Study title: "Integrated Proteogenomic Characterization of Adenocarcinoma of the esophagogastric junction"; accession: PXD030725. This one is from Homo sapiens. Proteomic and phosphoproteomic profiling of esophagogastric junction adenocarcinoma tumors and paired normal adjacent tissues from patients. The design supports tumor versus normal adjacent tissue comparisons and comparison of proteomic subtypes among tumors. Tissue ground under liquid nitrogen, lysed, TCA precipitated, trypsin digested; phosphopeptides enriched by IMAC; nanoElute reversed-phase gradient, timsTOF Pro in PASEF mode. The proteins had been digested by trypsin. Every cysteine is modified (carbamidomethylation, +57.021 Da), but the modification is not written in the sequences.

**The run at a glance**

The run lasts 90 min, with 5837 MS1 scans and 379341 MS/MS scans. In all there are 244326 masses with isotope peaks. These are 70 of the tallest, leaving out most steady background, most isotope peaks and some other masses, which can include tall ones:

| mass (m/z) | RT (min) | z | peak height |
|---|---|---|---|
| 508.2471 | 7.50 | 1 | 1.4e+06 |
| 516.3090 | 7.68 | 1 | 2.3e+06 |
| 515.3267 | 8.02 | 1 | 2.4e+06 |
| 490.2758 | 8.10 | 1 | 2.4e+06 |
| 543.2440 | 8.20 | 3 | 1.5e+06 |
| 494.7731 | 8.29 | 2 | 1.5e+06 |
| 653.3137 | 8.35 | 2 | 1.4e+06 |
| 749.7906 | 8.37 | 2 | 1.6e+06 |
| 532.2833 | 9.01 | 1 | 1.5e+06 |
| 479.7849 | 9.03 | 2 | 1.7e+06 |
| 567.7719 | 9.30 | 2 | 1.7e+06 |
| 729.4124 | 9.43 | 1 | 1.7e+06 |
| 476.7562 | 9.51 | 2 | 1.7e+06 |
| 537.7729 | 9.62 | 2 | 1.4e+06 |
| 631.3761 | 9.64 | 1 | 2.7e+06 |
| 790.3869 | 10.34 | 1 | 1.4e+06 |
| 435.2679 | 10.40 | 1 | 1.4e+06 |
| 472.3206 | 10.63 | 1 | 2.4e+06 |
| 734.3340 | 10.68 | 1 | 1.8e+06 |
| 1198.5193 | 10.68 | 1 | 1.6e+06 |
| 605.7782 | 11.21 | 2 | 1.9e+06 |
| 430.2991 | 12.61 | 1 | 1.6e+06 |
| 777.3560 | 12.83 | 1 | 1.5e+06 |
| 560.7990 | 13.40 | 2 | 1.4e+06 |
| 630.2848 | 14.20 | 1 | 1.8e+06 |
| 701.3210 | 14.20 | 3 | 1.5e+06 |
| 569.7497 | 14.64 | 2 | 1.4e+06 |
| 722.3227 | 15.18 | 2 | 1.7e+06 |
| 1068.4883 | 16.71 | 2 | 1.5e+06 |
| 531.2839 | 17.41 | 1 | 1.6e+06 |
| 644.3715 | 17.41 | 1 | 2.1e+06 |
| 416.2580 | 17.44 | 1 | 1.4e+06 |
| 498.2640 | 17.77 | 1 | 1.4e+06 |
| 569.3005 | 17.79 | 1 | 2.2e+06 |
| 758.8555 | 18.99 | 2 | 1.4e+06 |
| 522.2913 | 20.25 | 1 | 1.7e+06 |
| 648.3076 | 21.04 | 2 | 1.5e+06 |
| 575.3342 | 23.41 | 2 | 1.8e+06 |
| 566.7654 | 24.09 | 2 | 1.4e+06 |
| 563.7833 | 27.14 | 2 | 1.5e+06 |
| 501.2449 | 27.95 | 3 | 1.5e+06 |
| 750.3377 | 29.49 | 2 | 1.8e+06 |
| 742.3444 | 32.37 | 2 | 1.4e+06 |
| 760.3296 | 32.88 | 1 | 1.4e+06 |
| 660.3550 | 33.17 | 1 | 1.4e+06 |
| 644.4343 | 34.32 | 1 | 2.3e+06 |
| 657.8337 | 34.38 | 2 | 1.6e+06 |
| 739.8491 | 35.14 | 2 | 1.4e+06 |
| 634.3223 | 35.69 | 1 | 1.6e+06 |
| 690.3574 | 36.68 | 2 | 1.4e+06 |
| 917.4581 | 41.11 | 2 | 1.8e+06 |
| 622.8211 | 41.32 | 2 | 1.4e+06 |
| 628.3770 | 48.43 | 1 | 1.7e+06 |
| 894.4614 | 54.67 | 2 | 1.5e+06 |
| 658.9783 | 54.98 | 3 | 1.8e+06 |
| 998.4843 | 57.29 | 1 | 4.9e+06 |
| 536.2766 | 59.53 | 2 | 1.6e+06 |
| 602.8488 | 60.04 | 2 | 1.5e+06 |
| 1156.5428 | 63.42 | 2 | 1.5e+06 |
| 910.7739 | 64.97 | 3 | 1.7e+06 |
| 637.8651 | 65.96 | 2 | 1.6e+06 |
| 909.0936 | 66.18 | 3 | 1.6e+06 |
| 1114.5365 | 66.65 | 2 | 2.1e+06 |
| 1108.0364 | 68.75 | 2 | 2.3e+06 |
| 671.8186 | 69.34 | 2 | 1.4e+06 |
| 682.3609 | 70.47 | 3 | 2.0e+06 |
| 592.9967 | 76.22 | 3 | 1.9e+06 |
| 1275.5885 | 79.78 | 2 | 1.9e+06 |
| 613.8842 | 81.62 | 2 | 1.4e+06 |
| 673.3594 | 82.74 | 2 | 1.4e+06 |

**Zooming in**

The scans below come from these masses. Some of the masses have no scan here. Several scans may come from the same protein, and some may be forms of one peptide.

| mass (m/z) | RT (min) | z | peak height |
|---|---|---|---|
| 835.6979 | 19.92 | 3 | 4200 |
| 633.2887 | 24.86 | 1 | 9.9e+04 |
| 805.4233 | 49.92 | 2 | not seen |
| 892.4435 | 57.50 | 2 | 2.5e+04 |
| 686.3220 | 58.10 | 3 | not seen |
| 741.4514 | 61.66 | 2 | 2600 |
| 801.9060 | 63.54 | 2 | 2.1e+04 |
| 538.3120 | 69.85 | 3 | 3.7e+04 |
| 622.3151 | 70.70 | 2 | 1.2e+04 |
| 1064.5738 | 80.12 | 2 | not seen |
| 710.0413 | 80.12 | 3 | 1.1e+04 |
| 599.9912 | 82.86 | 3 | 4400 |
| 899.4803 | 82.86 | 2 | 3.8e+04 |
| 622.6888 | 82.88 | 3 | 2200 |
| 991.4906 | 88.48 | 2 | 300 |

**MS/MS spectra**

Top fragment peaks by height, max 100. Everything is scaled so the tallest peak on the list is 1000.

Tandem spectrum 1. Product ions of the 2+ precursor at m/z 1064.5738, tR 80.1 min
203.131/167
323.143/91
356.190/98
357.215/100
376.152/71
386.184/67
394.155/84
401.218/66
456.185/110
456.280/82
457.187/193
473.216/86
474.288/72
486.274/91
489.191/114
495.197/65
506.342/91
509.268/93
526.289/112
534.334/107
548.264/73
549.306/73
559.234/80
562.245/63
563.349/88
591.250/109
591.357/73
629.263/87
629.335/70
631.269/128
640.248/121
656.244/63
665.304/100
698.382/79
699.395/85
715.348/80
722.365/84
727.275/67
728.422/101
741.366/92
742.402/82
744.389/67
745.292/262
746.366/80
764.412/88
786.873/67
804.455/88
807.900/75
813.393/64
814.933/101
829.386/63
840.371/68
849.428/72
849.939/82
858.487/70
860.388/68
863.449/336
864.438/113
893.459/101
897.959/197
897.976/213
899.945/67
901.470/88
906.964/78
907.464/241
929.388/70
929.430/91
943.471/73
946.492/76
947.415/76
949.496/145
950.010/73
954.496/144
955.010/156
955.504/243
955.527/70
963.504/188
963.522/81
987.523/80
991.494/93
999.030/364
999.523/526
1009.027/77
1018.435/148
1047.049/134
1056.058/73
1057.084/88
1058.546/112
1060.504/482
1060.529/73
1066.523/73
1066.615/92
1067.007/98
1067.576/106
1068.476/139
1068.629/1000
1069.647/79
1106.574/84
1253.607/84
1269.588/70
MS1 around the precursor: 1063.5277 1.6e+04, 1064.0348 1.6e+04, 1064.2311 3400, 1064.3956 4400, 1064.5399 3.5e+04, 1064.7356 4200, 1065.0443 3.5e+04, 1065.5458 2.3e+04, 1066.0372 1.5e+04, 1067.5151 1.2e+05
Peak assignments:
| m/z | ion |
|---|---|
| 1068.63 | b10 |
| 999.52 | y19-NH3++ |
| 1060.50 | y10 |
| 999.03 | b19++ |
| 863.45 | b16++ |
| 955.50 | b18-NH3++ 13C |
| 897.96 | b17-H2O++ |
| 963.50 | b18++ |
| 955.01 | b18-NH3++ |
| 954.50 | b18-H2O++ |
| 456.19 | int. PWGD |
| 534.33 | b5 |
| 728.42 | b7 |
| 323.14 | int. GHQ |
| 506.34 | a5 |
| 456.28 | y5-H2O |
| 906.96 | b17++ |
| 591.36 | b6 |
| 1056.06 | p-NH3++ |
| 474.29 | y5 |
Rank 1: IGLIHGHQVIPWGDMASLAL (85%)
From: Vacuolar protein sorting-associated protein 29 (VPS29, Q9UBQ0)

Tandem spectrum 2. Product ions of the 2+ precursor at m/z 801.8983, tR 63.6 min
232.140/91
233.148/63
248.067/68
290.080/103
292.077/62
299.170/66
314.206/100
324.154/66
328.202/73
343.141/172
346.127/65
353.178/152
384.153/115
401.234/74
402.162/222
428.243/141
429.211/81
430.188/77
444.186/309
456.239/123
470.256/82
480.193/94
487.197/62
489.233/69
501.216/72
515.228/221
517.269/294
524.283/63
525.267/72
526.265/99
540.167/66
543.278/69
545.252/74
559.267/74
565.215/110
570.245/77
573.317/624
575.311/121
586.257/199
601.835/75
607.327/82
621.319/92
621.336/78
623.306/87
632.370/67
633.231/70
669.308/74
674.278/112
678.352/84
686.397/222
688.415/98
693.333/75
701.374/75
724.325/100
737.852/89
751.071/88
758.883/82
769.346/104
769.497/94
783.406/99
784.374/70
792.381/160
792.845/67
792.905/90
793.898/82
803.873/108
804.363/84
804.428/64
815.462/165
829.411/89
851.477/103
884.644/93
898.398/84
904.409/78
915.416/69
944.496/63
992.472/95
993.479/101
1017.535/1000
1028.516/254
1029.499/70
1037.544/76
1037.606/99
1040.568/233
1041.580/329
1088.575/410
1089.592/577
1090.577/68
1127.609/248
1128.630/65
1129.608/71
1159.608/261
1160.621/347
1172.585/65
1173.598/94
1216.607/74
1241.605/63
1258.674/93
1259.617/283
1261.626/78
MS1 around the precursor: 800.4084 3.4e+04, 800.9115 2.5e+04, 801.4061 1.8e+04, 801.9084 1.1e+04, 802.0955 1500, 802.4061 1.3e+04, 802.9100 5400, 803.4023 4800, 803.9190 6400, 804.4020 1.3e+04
Peak assignments:
| m/z | ion |
|---|---|
| 1017.54 | y9 |
| 1088.58 | y10 |
| 1160.62 | y11 13C |
| 444.19 | b4 |
| 1159.61 | y11 |
| 515.23 | b5 |
| 586.26 | b6 |
| 1258.67 | y12 |
| 792.91 | p-H2O++ |
| 621.34 | y5 |
Rank 1: SPCVAAPALDAFVER (90%)
From: Potassium channel subfamily K member 6 (KCNK6, Q9Y257)

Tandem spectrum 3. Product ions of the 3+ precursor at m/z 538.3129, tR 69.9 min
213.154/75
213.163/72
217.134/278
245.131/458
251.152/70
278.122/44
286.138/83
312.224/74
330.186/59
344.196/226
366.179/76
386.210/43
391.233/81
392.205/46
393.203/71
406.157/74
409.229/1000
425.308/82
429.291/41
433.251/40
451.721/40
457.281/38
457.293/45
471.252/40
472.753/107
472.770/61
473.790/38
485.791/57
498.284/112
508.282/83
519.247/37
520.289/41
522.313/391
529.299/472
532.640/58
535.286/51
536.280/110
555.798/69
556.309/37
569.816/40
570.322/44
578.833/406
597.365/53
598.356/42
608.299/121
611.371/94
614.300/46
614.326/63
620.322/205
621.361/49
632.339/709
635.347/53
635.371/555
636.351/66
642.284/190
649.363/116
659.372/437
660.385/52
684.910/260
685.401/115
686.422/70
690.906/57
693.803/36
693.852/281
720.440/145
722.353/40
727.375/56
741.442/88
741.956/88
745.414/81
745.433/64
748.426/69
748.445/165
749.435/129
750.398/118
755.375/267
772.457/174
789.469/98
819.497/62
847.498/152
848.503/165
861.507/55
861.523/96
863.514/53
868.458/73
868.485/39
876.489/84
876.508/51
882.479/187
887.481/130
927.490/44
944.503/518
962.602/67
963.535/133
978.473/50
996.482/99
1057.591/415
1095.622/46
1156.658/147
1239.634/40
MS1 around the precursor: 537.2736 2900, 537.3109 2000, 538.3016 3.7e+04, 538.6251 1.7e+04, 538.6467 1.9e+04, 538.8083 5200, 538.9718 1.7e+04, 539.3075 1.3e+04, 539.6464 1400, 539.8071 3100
Peak assignments:
| m/z | ion |
|---|---|
| 409.23 | y3 |
| 635.37 | y11++ |
| 944.50 | y8 |
| 529.30 | y9++ |
| 245.13 | b2 |
| 659.37 | y5 |
| 1057.59 | y9 |
| 578.83 | y10++ |
| 522.31 | y4 |
| 217.13 | a2 |
| 684.91 | y12++ |
| 344.20 | b3 |
| 772.46 | y6 |
| 1156.66 | y10 |
| 887.48 | y7 |
| 472.75 | y8++ |
| 741.44 | y13++ |
| 286.14 | int. LGD |
| 425.31 | int. LVLV |
| 366.18 | int. DLH |
| 251.15 | int. LH |
| 330.19 | y5++ |
| 532.64 | p-NH3+++ |
| 392.21 | y3-NH3 |
| 927.49 | y8-NH3 |
| 570.32 | y10-NH3++ |
| 520.29 | y9-H2O++ |
| 429.29 | a4 |
| 457.28 | b4 |
Rank 1: MLVLVLGDLHIPHR (99%)
From: Vacuolar protein sorting-associated protein 29 (VPS29, Q9UBQ0)

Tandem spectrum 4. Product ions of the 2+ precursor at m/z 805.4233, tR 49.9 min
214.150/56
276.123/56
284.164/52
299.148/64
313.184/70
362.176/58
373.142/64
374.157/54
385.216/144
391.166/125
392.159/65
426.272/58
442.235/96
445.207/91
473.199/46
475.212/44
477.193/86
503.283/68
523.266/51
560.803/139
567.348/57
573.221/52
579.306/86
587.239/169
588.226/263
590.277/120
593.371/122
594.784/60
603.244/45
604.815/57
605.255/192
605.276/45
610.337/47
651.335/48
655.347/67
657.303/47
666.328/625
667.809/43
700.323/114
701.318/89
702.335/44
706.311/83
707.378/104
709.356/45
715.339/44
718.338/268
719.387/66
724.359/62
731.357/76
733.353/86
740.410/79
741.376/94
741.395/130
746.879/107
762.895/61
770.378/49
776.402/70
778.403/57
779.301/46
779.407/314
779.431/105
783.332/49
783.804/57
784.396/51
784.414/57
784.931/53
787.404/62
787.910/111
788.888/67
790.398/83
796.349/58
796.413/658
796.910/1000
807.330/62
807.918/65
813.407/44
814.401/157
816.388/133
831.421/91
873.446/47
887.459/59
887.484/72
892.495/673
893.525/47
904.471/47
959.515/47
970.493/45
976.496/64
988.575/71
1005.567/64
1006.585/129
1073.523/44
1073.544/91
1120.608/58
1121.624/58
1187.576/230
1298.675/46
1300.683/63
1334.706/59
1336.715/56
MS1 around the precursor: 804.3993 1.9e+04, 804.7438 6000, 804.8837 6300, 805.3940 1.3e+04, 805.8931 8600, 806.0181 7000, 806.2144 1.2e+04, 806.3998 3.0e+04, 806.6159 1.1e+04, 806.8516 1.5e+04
Peak assignments:
| m/z | ion |
|---|---|
| 796.91 | p-NH3++ |
| 892.50 | y8 |
| 796.41 | p-H2O++ |
| 666.33 | y6 |
| 779.41 | y7 |
| 718.34 | b6 |
| 588.23 | b5-NH3 |
| 605.26 | b5 |
| 587.24 | b5-H2O |
| 814.40 | b7-NH3 |
| 385.22 | y3 |
| 560.80 | y10++ |
| 741.40 | y13++ |
| 391.17 | b3 |
| 700.32 | b6-H2O |
| 831.42 | b7 |
| 701.32 | b6-NH3 |
| 477.19 | int. FDVD |
| 579.31 | y5 |
| 988.58 | y9-NH3 |
| 1005.57 | y9 |
| 1334.71 | y12 |
| 1120.61 | y10 |
| 610.34 | y11++ |
| 473.20 | b4-NH3 |
| 813.41 | b7-H2O |
Rank 1: QFDVDILISGHTHK (99%)
From: Vacuolar protein sorting-associated protein 29 (VPS29, Q9UBQ0)

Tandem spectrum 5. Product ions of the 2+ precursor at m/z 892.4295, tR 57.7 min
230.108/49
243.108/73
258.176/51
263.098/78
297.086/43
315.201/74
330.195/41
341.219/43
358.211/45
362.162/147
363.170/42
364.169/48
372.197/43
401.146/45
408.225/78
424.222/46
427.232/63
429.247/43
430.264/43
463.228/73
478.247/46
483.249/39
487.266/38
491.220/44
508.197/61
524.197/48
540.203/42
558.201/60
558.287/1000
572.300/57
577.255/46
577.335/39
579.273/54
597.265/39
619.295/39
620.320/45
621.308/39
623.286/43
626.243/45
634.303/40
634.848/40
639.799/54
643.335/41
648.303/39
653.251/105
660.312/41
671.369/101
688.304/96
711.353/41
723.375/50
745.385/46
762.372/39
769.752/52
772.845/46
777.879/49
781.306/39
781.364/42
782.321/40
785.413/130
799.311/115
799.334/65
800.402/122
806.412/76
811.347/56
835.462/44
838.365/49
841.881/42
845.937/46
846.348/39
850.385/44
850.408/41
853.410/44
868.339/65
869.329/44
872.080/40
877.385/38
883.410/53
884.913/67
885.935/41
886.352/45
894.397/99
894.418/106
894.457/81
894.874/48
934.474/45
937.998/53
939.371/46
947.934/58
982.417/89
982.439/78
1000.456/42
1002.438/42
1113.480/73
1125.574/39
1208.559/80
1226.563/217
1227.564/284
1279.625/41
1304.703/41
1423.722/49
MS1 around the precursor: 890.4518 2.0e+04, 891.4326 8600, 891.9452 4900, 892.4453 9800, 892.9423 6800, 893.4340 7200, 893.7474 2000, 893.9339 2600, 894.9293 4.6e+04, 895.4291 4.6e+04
Peak assignments:
| m/z | ion |
|---|---|
| 558.29 | y5 |
| 1227.56 | b11 13C |
| 1226.56 | b11 |
| 362.16 | y3 |
| 785.41 | y7 |
| 653.25 | b6-H2O |
| 671.37 | y6 |
| 982.42 | b9-NH3 |
| 1208.56 | b11-H2O |
| 243.11 | y2-H2O |
| 1113.48 | b10 |
| 868.34 | b8-H2O |
| 508.20 | b5 |
| 883.41 | p-H2O++ |
| 886.35 | b8 |
| 869.33 | b8-NH3 |
| 341.22 | int. INI |
| 781.31 | b7-H2O |
Rank 1: FSDASYQSINIPVTQN (90%)
From: Complement C5 (C5, P01031)

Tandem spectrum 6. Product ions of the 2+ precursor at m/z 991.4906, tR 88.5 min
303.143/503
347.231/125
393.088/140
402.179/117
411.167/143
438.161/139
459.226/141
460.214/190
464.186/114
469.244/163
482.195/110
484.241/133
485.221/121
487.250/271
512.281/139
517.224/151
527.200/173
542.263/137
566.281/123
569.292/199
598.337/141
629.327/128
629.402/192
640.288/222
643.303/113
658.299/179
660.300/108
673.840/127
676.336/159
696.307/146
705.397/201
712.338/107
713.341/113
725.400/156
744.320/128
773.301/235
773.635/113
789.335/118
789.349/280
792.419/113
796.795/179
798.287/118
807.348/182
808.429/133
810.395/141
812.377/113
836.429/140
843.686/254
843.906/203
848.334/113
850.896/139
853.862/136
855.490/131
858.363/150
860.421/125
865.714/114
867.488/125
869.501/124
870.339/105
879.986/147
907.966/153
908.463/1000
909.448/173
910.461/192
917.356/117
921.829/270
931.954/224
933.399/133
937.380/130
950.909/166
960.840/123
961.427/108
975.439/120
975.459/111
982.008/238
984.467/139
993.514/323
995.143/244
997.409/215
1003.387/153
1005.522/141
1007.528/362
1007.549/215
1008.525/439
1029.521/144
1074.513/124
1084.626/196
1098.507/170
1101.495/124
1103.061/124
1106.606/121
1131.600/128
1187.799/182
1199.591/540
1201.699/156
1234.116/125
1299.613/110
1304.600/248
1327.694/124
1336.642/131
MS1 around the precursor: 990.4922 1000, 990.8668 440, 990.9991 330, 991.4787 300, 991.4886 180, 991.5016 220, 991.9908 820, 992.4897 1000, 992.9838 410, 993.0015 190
Peak assignments:
| m/z | ion |
|---|---|
| 908.46 | y7 |
| 303.14 | y2 |
| 1008.53 | y8 13C |
| 1007.53 | y8 |
| 789.35 | b8 |
| 640.29 | b7-H2O |
| 910.46 | y16-H2O++ |
| 658.30 | b7 |
| 527.20 | b6-H2O |
| 858.36 | b9-H2O |
| 1074.51 | b11 |
| 1106.61 | y9 |
| 975.44 | b10 |
| 712.34 | y5 |
Rank 1: GSAEAELMSVVPVFYVFH (90%)
From: Complement C5 (C5, P01031)

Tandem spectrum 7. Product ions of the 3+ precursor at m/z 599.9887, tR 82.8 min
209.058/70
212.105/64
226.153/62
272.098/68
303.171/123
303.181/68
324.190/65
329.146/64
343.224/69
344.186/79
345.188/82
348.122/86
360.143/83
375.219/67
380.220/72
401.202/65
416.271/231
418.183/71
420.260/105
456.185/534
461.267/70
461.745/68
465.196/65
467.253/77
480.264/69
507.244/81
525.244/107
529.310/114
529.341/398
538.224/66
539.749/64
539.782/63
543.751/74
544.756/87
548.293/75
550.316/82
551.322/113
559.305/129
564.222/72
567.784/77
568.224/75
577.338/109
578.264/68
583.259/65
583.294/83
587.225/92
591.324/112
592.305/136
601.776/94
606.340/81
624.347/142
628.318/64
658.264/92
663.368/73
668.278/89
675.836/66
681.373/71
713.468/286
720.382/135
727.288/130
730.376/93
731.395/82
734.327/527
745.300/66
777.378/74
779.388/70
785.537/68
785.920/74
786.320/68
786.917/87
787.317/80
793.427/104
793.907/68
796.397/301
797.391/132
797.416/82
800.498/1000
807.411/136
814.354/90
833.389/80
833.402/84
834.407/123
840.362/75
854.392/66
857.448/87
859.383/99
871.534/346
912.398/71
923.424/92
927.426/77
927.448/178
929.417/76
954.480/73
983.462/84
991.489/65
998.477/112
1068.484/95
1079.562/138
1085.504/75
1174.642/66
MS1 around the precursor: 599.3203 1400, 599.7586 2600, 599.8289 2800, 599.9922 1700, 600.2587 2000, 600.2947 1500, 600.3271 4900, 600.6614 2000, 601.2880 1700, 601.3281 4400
Peak assignments:
| m/z | ion |
|---|---|
| 800.50 | y7 |
| 456.19 | int. PWGD |
| 529.34 | y4 |
| 871.53 | y8 |
| 796.40 | b7 |
| 713.47 | y6 |
| 927.45 | b8 |
| 624.35 | b5 |
| 720.38 | y13-H2O++ |
| 559.31 | y10++ |
| 998.48 | b9 |
| 420.26 | b4-H2O |
| 1068.48 | b10-NH3 |
| 587.23 | int. PWGDM |
| 658.26 | int. PWGDMA |
| 606.34 | b5-H2O |
| 1085.50 | b10 |
| 785.92 | y14++ |
| 663.37 | b6-H2O |
| 681.37 | b6 |
| 303.18 | y2 |
| 1174.64 | y11 |
| 324.19 | b3-NH3 |
Rank 1: QVIPWGDMASLALLQR (99%)
From: Vacuolar protein sorting-associated protein 29 (VPS29, Q9UBQ0)

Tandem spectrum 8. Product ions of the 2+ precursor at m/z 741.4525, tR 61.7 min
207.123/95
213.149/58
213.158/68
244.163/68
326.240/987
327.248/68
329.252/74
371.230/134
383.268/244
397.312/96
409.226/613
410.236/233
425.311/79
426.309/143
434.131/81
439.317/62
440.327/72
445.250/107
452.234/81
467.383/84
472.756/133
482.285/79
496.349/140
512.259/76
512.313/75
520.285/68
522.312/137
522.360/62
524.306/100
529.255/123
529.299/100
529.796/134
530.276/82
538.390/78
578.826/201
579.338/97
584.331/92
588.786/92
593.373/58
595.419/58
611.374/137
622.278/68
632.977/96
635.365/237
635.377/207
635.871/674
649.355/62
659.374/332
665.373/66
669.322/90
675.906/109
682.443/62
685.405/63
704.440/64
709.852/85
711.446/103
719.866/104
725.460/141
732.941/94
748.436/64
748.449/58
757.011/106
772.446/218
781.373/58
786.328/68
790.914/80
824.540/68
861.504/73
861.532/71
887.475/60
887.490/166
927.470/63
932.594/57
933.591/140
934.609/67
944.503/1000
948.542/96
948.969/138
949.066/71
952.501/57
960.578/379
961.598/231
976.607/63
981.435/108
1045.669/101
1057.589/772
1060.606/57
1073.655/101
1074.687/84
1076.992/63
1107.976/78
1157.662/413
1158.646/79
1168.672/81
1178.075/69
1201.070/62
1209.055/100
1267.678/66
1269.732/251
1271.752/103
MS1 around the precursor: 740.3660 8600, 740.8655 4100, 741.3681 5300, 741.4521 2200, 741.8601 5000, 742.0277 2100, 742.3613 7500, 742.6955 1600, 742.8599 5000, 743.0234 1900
Compared with scan 3, the neutral mass is about 131.03 Da lighter. The peaks in common include that scan's y6, y7, y8, y8++, y9, y9++, y10++ and y11++.
Peak assignments:
| m/z | ion |
|---|---|
| 944.50 | y8 |
| 326.24 | b3 |
| 1057.59 | y9 |
| 409.23 | y3 |
| 960.58 | b9 |
| 659.37 | y5 |
| 1269.73 | y11 |
| 772.45 | y6 |
| 635.38 | y11++ |
| 578.83 | y10++ |
| 887.49 | y7 |
| 522.31 | y4 |
| 472.76 | y8++ |
| 675.91 | y12-H2O++ |
| 1045.67 | a10 |
| 1073.66 | b10 |
| 529.30 | y9++ |
| 397.31 | a4 |
| 732.94 | p-NH3++ |
| 425.31 | b4 |
| 538.39 | b5 |
| 213.16 | b2 |
| 520.29 | y9-H2O++ |
| 927.47 | y8-NH3 |
| 595.42 | b6 |
| 932.59 | a9 |
Rank 1: LVLVLGDLHIPHR (99%)
From: Vacuolar protein sorting-associated protein 29 (VPS29, Q9UBQ0)

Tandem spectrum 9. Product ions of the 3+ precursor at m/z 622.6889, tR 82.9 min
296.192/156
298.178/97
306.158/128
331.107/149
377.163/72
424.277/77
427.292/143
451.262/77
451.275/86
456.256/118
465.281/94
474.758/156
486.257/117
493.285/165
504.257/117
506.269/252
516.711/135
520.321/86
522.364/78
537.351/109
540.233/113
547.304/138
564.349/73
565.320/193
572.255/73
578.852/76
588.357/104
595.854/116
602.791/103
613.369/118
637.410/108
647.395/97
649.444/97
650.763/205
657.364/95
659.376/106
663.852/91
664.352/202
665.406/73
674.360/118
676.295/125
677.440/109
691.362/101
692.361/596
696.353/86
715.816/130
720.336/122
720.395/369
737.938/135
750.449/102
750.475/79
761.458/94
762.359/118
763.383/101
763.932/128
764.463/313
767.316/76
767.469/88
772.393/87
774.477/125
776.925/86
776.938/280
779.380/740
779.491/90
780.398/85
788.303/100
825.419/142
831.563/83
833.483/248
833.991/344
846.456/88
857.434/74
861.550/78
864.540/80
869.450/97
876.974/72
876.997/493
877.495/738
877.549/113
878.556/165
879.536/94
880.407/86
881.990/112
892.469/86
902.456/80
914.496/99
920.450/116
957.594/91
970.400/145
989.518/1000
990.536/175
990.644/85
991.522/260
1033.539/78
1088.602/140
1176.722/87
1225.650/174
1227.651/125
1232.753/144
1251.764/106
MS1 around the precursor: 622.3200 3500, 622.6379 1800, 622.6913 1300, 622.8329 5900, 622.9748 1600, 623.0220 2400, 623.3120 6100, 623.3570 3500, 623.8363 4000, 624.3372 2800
Peak assignments:
| m/z | ion |
|---|---|
| 989.52 | y8 |
| 779.38 | y6 |
| 877.50 | y15++ 13C |
| 692.36 | y5 |
| 877.00 | y15++ |
| 720.40 | y12++ |
| 833.99 | y14++ 13C |
| 776.94 | y13++ |
| 506.27 | y4 |
| 833.48 | y14++ |
| 1225.65 | y10 |
| 296.19 | b3-H2O |
| 427.29 | b4 |
| 1088.60 | y9 |
| 306.16 | y2 |
| 762.36 | y6-NH3 |
| 486.26 | y8-H2O++ |
| 877.55 | b8 |
| 298.18 | int. PLS |
| 465.28 | int. LLTH |
| 663.85 | y11++ |
| 892.47 | y7 |
| 522.36 | b5-H2O |
| 578.85 | b11-H2O++ |
Rank 1: LSLLLTHVPLSWLSMR (99%)
From: Potassium channel subfamily K member 6 (KCNK6, Q9Y257)

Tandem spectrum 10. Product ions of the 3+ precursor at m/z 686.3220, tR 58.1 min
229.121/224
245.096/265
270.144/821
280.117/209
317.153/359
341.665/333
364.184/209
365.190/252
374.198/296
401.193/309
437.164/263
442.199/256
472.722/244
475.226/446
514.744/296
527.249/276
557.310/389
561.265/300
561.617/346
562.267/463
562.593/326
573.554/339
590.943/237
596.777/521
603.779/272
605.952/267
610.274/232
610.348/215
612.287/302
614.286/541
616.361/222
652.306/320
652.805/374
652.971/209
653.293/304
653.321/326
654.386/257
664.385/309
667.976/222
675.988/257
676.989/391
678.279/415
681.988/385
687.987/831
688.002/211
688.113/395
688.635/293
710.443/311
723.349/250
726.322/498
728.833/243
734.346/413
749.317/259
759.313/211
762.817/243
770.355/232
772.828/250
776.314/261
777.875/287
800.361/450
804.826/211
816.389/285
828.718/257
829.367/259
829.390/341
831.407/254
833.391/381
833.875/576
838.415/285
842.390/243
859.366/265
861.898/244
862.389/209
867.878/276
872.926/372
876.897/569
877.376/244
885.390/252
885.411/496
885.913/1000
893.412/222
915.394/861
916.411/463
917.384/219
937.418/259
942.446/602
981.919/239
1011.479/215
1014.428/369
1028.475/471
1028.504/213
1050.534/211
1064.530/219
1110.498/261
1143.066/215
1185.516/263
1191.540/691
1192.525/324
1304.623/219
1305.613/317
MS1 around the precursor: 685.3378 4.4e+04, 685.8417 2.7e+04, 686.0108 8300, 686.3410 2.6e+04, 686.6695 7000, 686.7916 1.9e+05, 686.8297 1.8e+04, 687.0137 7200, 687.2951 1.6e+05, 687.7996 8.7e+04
Peak assignments:
| m/z | ion |
|---|---|
| 885.91 | y14++ 13C |
| 915.39 | y7 |
| 270.14 | b3-H2O |
| 1191.54 | y9 |
| 876.90 | y14-NH3++ |
| 614.29 | y5 |
| 885.41 | y14++ |
| 1028.48 | y8 |
| 800.36 | y6 |
| 734.35 | y11++ |
| 833.39 | y13-NH3++ |
| 652.81 | y10++ |
| 514.74 | y8++ |
| 527.25 | int. SYLY |
| 1304.62 | y10 |
| 1011.48 | b9-H2O |
| 364.18 | int. SYL |
Rank 1: SSLSQSYLYIDWTDNHK (99%)
From: Complement C5 (C5, P01031)

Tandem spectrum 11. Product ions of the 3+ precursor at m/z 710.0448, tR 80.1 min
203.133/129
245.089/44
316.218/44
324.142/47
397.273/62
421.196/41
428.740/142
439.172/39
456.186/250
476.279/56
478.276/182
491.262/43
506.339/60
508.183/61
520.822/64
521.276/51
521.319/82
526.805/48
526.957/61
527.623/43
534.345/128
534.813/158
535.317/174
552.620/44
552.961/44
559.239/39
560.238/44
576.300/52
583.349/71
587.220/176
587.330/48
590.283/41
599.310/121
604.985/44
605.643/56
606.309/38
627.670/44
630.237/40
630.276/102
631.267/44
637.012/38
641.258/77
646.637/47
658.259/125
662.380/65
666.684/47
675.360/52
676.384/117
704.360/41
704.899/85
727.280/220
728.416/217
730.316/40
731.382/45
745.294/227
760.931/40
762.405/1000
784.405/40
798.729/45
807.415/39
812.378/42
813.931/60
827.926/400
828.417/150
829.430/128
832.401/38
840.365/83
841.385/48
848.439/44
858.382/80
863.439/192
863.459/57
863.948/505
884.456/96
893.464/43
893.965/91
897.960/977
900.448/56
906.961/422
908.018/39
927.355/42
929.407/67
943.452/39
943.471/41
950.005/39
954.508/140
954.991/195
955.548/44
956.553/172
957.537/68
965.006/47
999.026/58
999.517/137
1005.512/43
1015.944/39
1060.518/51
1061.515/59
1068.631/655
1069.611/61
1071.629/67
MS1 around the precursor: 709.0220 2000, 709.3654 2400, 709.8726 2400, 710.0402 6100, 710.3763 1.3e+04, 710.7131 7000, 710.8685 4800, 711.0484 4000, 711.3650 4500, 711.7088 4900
Same neutral mass as scan 1, in a different charge state and at about the same time. Recurring here: scan 1's b5, b7, b10, b16++, b17++, b19++ and y10.
Peak assignments:
| m/z | ion |
|---|---|
| 762.41 | b14++ |
| 897.96 | b17-H2O++ |
| 1068.63 | b10 |
| 906.96 | b17++ |
| 827.93 | b15++ |
| 456.19 | int. PWGD |
| 728.42 | b7 |
| 954.99 | b18-NH3++ |
| 863.44 | b16++ |
| 478.28 | b9++ |
| 535.32 | b10++ 13C |
| 534.81 | b10++ |
| 428.74 | b8++ |
| 954.51 | b18-H2O++ |
| 999.52 | y19-NH3++ |
| 534.35 | b5 |
| 676.38 | b12++ |
| 704.90 | b13++ |
| 583.35 | b11++ |
| 1061.52 | y10 13C |
| 999.03 | b19++ |
| 1060.52 | y10 |
| 587.33 | y6-H2O |
| 316.22 | y3 |
| 955.55 | b9 |
Rank 1: IGLIHGHQVIPWGDMASLAL (99%)
From: Vacuolar protein sorting-associated protein 29 (VPS29, Q9UBQ0)

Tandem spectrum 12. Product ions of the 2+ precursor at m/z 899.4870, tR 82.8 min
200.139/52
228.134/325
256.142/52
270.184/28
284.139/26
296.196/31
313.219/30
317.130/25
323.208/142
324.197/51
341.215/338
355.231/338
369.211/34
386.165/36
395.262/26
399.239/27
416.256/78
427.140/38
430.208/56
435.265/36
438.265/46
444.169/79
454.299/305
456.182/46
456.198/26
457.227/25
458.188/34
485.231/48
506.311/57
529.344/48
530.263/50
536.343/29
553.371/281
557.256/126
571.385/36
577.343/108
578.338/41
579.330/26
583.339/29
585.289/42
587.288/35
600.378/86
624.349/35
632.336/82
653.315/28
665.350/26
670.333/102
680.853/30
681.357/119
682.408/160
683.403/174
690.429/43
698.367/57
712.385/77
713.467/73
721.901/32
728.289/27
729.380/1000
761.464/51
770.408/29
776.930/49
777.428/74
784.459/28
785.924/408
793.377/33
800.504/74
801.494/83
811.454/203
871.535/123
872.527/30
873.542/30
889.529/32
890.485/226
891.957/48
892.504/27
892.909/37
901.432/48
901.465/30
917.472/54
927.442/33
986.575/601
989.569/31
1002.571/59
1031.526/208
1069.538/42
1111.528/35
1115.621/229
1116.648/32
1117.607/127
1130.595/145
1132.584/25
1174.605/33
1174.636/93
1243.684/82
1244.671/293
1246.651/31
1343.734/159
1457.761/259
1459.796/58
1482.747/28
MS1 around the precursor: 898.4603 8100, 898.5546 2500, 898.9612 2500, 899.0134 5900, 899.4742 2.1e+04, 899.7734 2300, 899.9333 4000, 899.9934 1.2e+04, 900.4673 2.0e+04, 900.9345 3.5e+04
The same neutral mass as scan 7, in a different charge state and at about the same time. Recurring here: that scan's b5, b8, y4, y6, y7, y8, y11 and y14++.
Peak assignments:
| m/z | ion |
|---|---|
| 729.38 | y13++ |
| 785.92 | y14++ |
| 355.23 | int. LLQ |
| 341.22 | b3 |
| 228.13 | b2 |
| 1457.76 | y13 |
| 890.49 | p-H2O++ |
| 323.21 | b3-H2O |
| 1117.61 | y10 |
| 871.54 | y8 |
| 1174.64 | y11 |
| 600.38 | y5 |
| 416.26 | y3 |
| 777.43 | y14-H2O++ 13C |
| 800.50 | y7 |
| 713.47 | y6 |
| 1002.57 | y9 |
| 200.14 | a2 |
| 324.20 | b3-NH3 |
| 776.93 | y14-H2O++ |
| 529.34 | y4 |
| 438.27 | b4 |
| 624.35 | b5 |
| 927.44 | b8 |
| 313.22 | a3 |
| 680.85 | y12++ |
| 399.24 | y3-NH3 |
Rank 1: QVIPWGDMASLALLQR (99%)
From: Vacuolar protein sorting-associated protein 29 (VPS29, Q9UBQ0)

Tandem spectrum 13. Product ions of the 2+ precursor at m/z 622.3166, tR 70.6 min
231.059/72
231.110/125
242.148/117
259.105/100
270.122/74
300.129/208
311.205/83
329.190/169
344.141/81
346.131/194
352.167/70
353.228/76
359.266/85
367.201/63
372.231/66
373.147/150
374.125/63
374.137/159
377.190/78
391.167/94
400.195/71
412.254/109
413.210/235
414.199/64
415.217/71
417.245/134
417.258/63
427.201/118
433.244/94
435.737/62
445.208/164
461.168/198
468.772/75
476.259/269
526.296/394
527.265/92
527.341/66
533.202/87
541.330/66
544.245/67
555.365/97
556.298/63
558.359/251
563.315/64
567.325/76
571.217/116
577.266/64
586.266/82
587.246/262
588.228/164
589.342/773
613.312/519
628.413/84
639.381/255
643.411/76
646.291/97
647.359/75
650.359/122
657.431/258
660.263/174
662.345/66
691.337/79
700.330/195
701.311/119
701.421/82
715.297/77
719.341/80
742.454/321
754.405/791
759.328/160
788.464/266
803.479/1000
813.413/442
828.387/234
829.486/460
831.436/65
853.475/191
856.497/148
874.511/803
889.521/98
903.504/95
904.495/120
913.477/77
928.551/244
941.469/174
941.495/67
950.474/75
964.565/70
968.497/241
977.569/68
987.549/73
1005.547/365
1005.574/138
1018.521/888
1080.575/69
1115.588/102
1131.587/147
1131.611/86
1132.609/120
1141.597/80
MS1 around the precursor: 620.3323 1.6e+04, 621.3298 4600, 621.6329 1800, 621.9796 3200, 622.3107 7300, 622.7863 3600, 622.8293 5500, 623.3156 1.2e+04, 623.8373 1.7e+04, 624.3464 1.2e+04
Relative to scan 4, this peptide measures about 366.21 Da lighter. Recurring here: scan 4's b3 and b7. Shifted by that mass: scan 4's y10 to 754.41 (y7 here), y12 to 968.50 (y9 here).
Peak assignments:
| m/z | ion |
|---|---|
| 754.41 | y7 |
| 613.31 | p-H2O++ |
| 813.41 | b7-H2O |
| 526.30 | y5 |
| 587.25 | b5-H2O |
| 639.38 | y6 |
| 968.50 | y9 |
| 413.21 | y4 |
| 300.13 | y3 |
| 700.33 | b6-H2O |
| 853.48 | y8 |
| 588.23 | b5-NH3 |
| 374.14 | b3-NH3 |
| 373.15 | b3-H2O |
| 701.31 | b6-NH3 |
| 1115.59 | y10 |
| 259.11 | b2-NH3 |
| 391.17 | b3 |
| 831.44 | b7 |
Rank 1: QFDVDILISGH (99%)
From: Vacuolar protein sorting-associated protein 29 (VPS29, Q9UBQ0)

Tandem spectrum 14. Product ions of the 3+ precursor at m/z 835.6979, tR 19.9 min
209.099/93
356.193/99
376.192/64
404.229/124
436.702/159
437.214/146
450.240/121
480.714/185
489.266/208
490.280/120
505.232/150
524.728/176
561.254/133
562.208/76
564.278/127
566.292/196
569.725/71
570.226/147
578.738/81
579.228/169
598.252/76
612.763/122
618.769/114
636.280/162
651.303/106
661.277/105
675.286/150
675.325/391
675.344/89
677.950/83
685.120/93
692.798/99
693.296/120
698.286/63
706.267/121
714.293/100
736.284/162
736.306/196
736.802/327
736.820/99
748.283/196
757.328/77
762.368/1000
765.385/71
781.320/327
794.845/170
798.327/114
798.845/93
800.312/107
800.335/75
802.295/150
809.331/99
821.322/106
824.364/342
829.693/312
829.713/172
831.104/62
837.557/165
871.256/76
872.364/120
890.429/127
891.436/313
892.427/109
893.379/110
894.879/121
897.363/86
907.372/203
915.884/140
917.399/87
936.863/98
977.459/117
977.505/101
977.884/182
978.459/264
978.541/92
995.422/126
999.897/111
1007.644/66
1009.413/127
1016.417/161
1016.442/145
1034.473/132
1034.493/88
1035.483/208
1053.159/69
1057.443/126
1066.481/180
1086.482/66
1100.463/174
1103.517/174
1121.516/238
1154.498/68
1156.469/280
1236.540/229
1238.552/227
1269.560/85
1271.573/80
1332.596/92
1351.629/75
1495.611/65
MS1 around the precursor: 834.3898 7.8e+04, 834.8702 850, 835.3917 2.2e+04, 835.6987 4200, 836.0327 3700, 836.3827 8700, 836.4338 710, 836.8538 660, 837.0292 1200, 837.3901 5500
Peak assignments:
| m/z | ion |
|---|---|
| 762.37 | y7 |
| 675.33 | y13++ |
| 736.80 | b13++ 13C |
| 829.69 | p-H2O+++ |
| 1156.47 | b10 |
| 1121.52 | y11 |
| 1236.54 | y12 |
| 907.37 | b17-NH3++ |
| 736.31 | b13++ |
| 480.71 | y9-NH3++ |
| 1100.46 | b21-NH3++ |
| 1103.52 | y11-H2O |
| 570.23 | b10-NH3++ |
| 437.21 | y8-NH3++ |
| 915.88 | b17++ |
| 561.25 | y11++ |
| 564.28 | b5 |
| 890.43 | y8 |
| 1009.41 | b9-H2O |
| 450.24 | b4 |
| 693.30 | b12++ 13C |
| 872.36 | b16++ |
| 977.46 | y9 |
| 618.77 | y12++ |
| 999.90 | b19-H2O++ |
| 356.19 | int. LQN |
| 692.80 | b12++ |
| 1332.60 | y13-NH3 |
| 675.34 | y6 |
| 1034.49 | y10 |
| 1269.56 | b11 |
| 578.74 | b10++ |
| 569.73 | b10-H2O++ |
| 376.19 | y3 |
Rank 1: HALQNSDCTELDSGSQSGELSNR (99%)
From: Isoform 2 of Caspase recruitment domain-containing protein 19 (CARD19, Q96LW7-2)

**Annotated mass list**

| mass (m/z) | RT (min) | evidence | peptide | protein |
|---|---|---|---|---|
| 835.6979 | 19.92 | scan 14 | HALQNSDCTELDSGSQSGELSNR | CARD19 |
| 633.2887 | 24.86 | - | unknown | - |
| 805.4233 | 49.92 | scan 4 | QFDVDILISGHTHK | VPS29 |
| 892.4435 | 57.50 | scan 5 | FSDASYQSINIPVTQN | C5 |
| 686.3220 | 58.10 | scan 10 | SSLSQSYLYIDWTDNHK | C5 |
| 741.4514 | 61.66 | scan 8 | LVLVLGDLHIPHR | VPS29 |
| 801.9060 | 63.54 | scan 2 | SPCVAAPALDAFVER | KCNK6 |
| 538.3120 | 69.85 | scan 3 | MLVLVLGDLHIPHR | VPS29 |
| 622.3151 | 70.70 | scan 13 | QFDVDILISGH | VPS29 |
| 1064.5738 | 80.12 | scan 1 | IGLIHGHQVIPWGDMASLAL | VPS29 |
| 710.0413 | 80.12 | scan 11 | IGLIHGHQVIPWGDMASLAL | VPS29 |
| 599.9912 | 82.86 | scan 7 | QVIPWGDMASLALLQR | VPS29 |
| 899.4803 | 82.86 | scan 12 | QVIPWGDMASLALLQR | VPS29 |
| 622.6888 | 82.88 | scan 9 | LSLLLTHVPLSWLSMR | KCNK6 |
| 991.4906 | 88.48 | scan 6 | GSAEAELMSVVPVFYVFH | C5 |

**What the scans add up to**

- Scans 1, 3, 4, 7, 8, 11, 12 and 13: 6 peptides of Vacuolar protein sorting-associated protein 29 (VPS29, Q9UBQ0). These scans cover residues 1-14 and 82-118 of its 182 residues.
- Scans 2 and 9: 2 peptides of Potassium channel subfamily K member 6 (KCNK6, Q9Y257). These scans cover residues 51-65 and 145-160 of its 313 residues.
- Scans 5, 6 and 10: 3 peptides of Complement C5 (C5, P01031). These scans cover residues 458-474, 518-533 and 1006-1023 of its 1676 residues.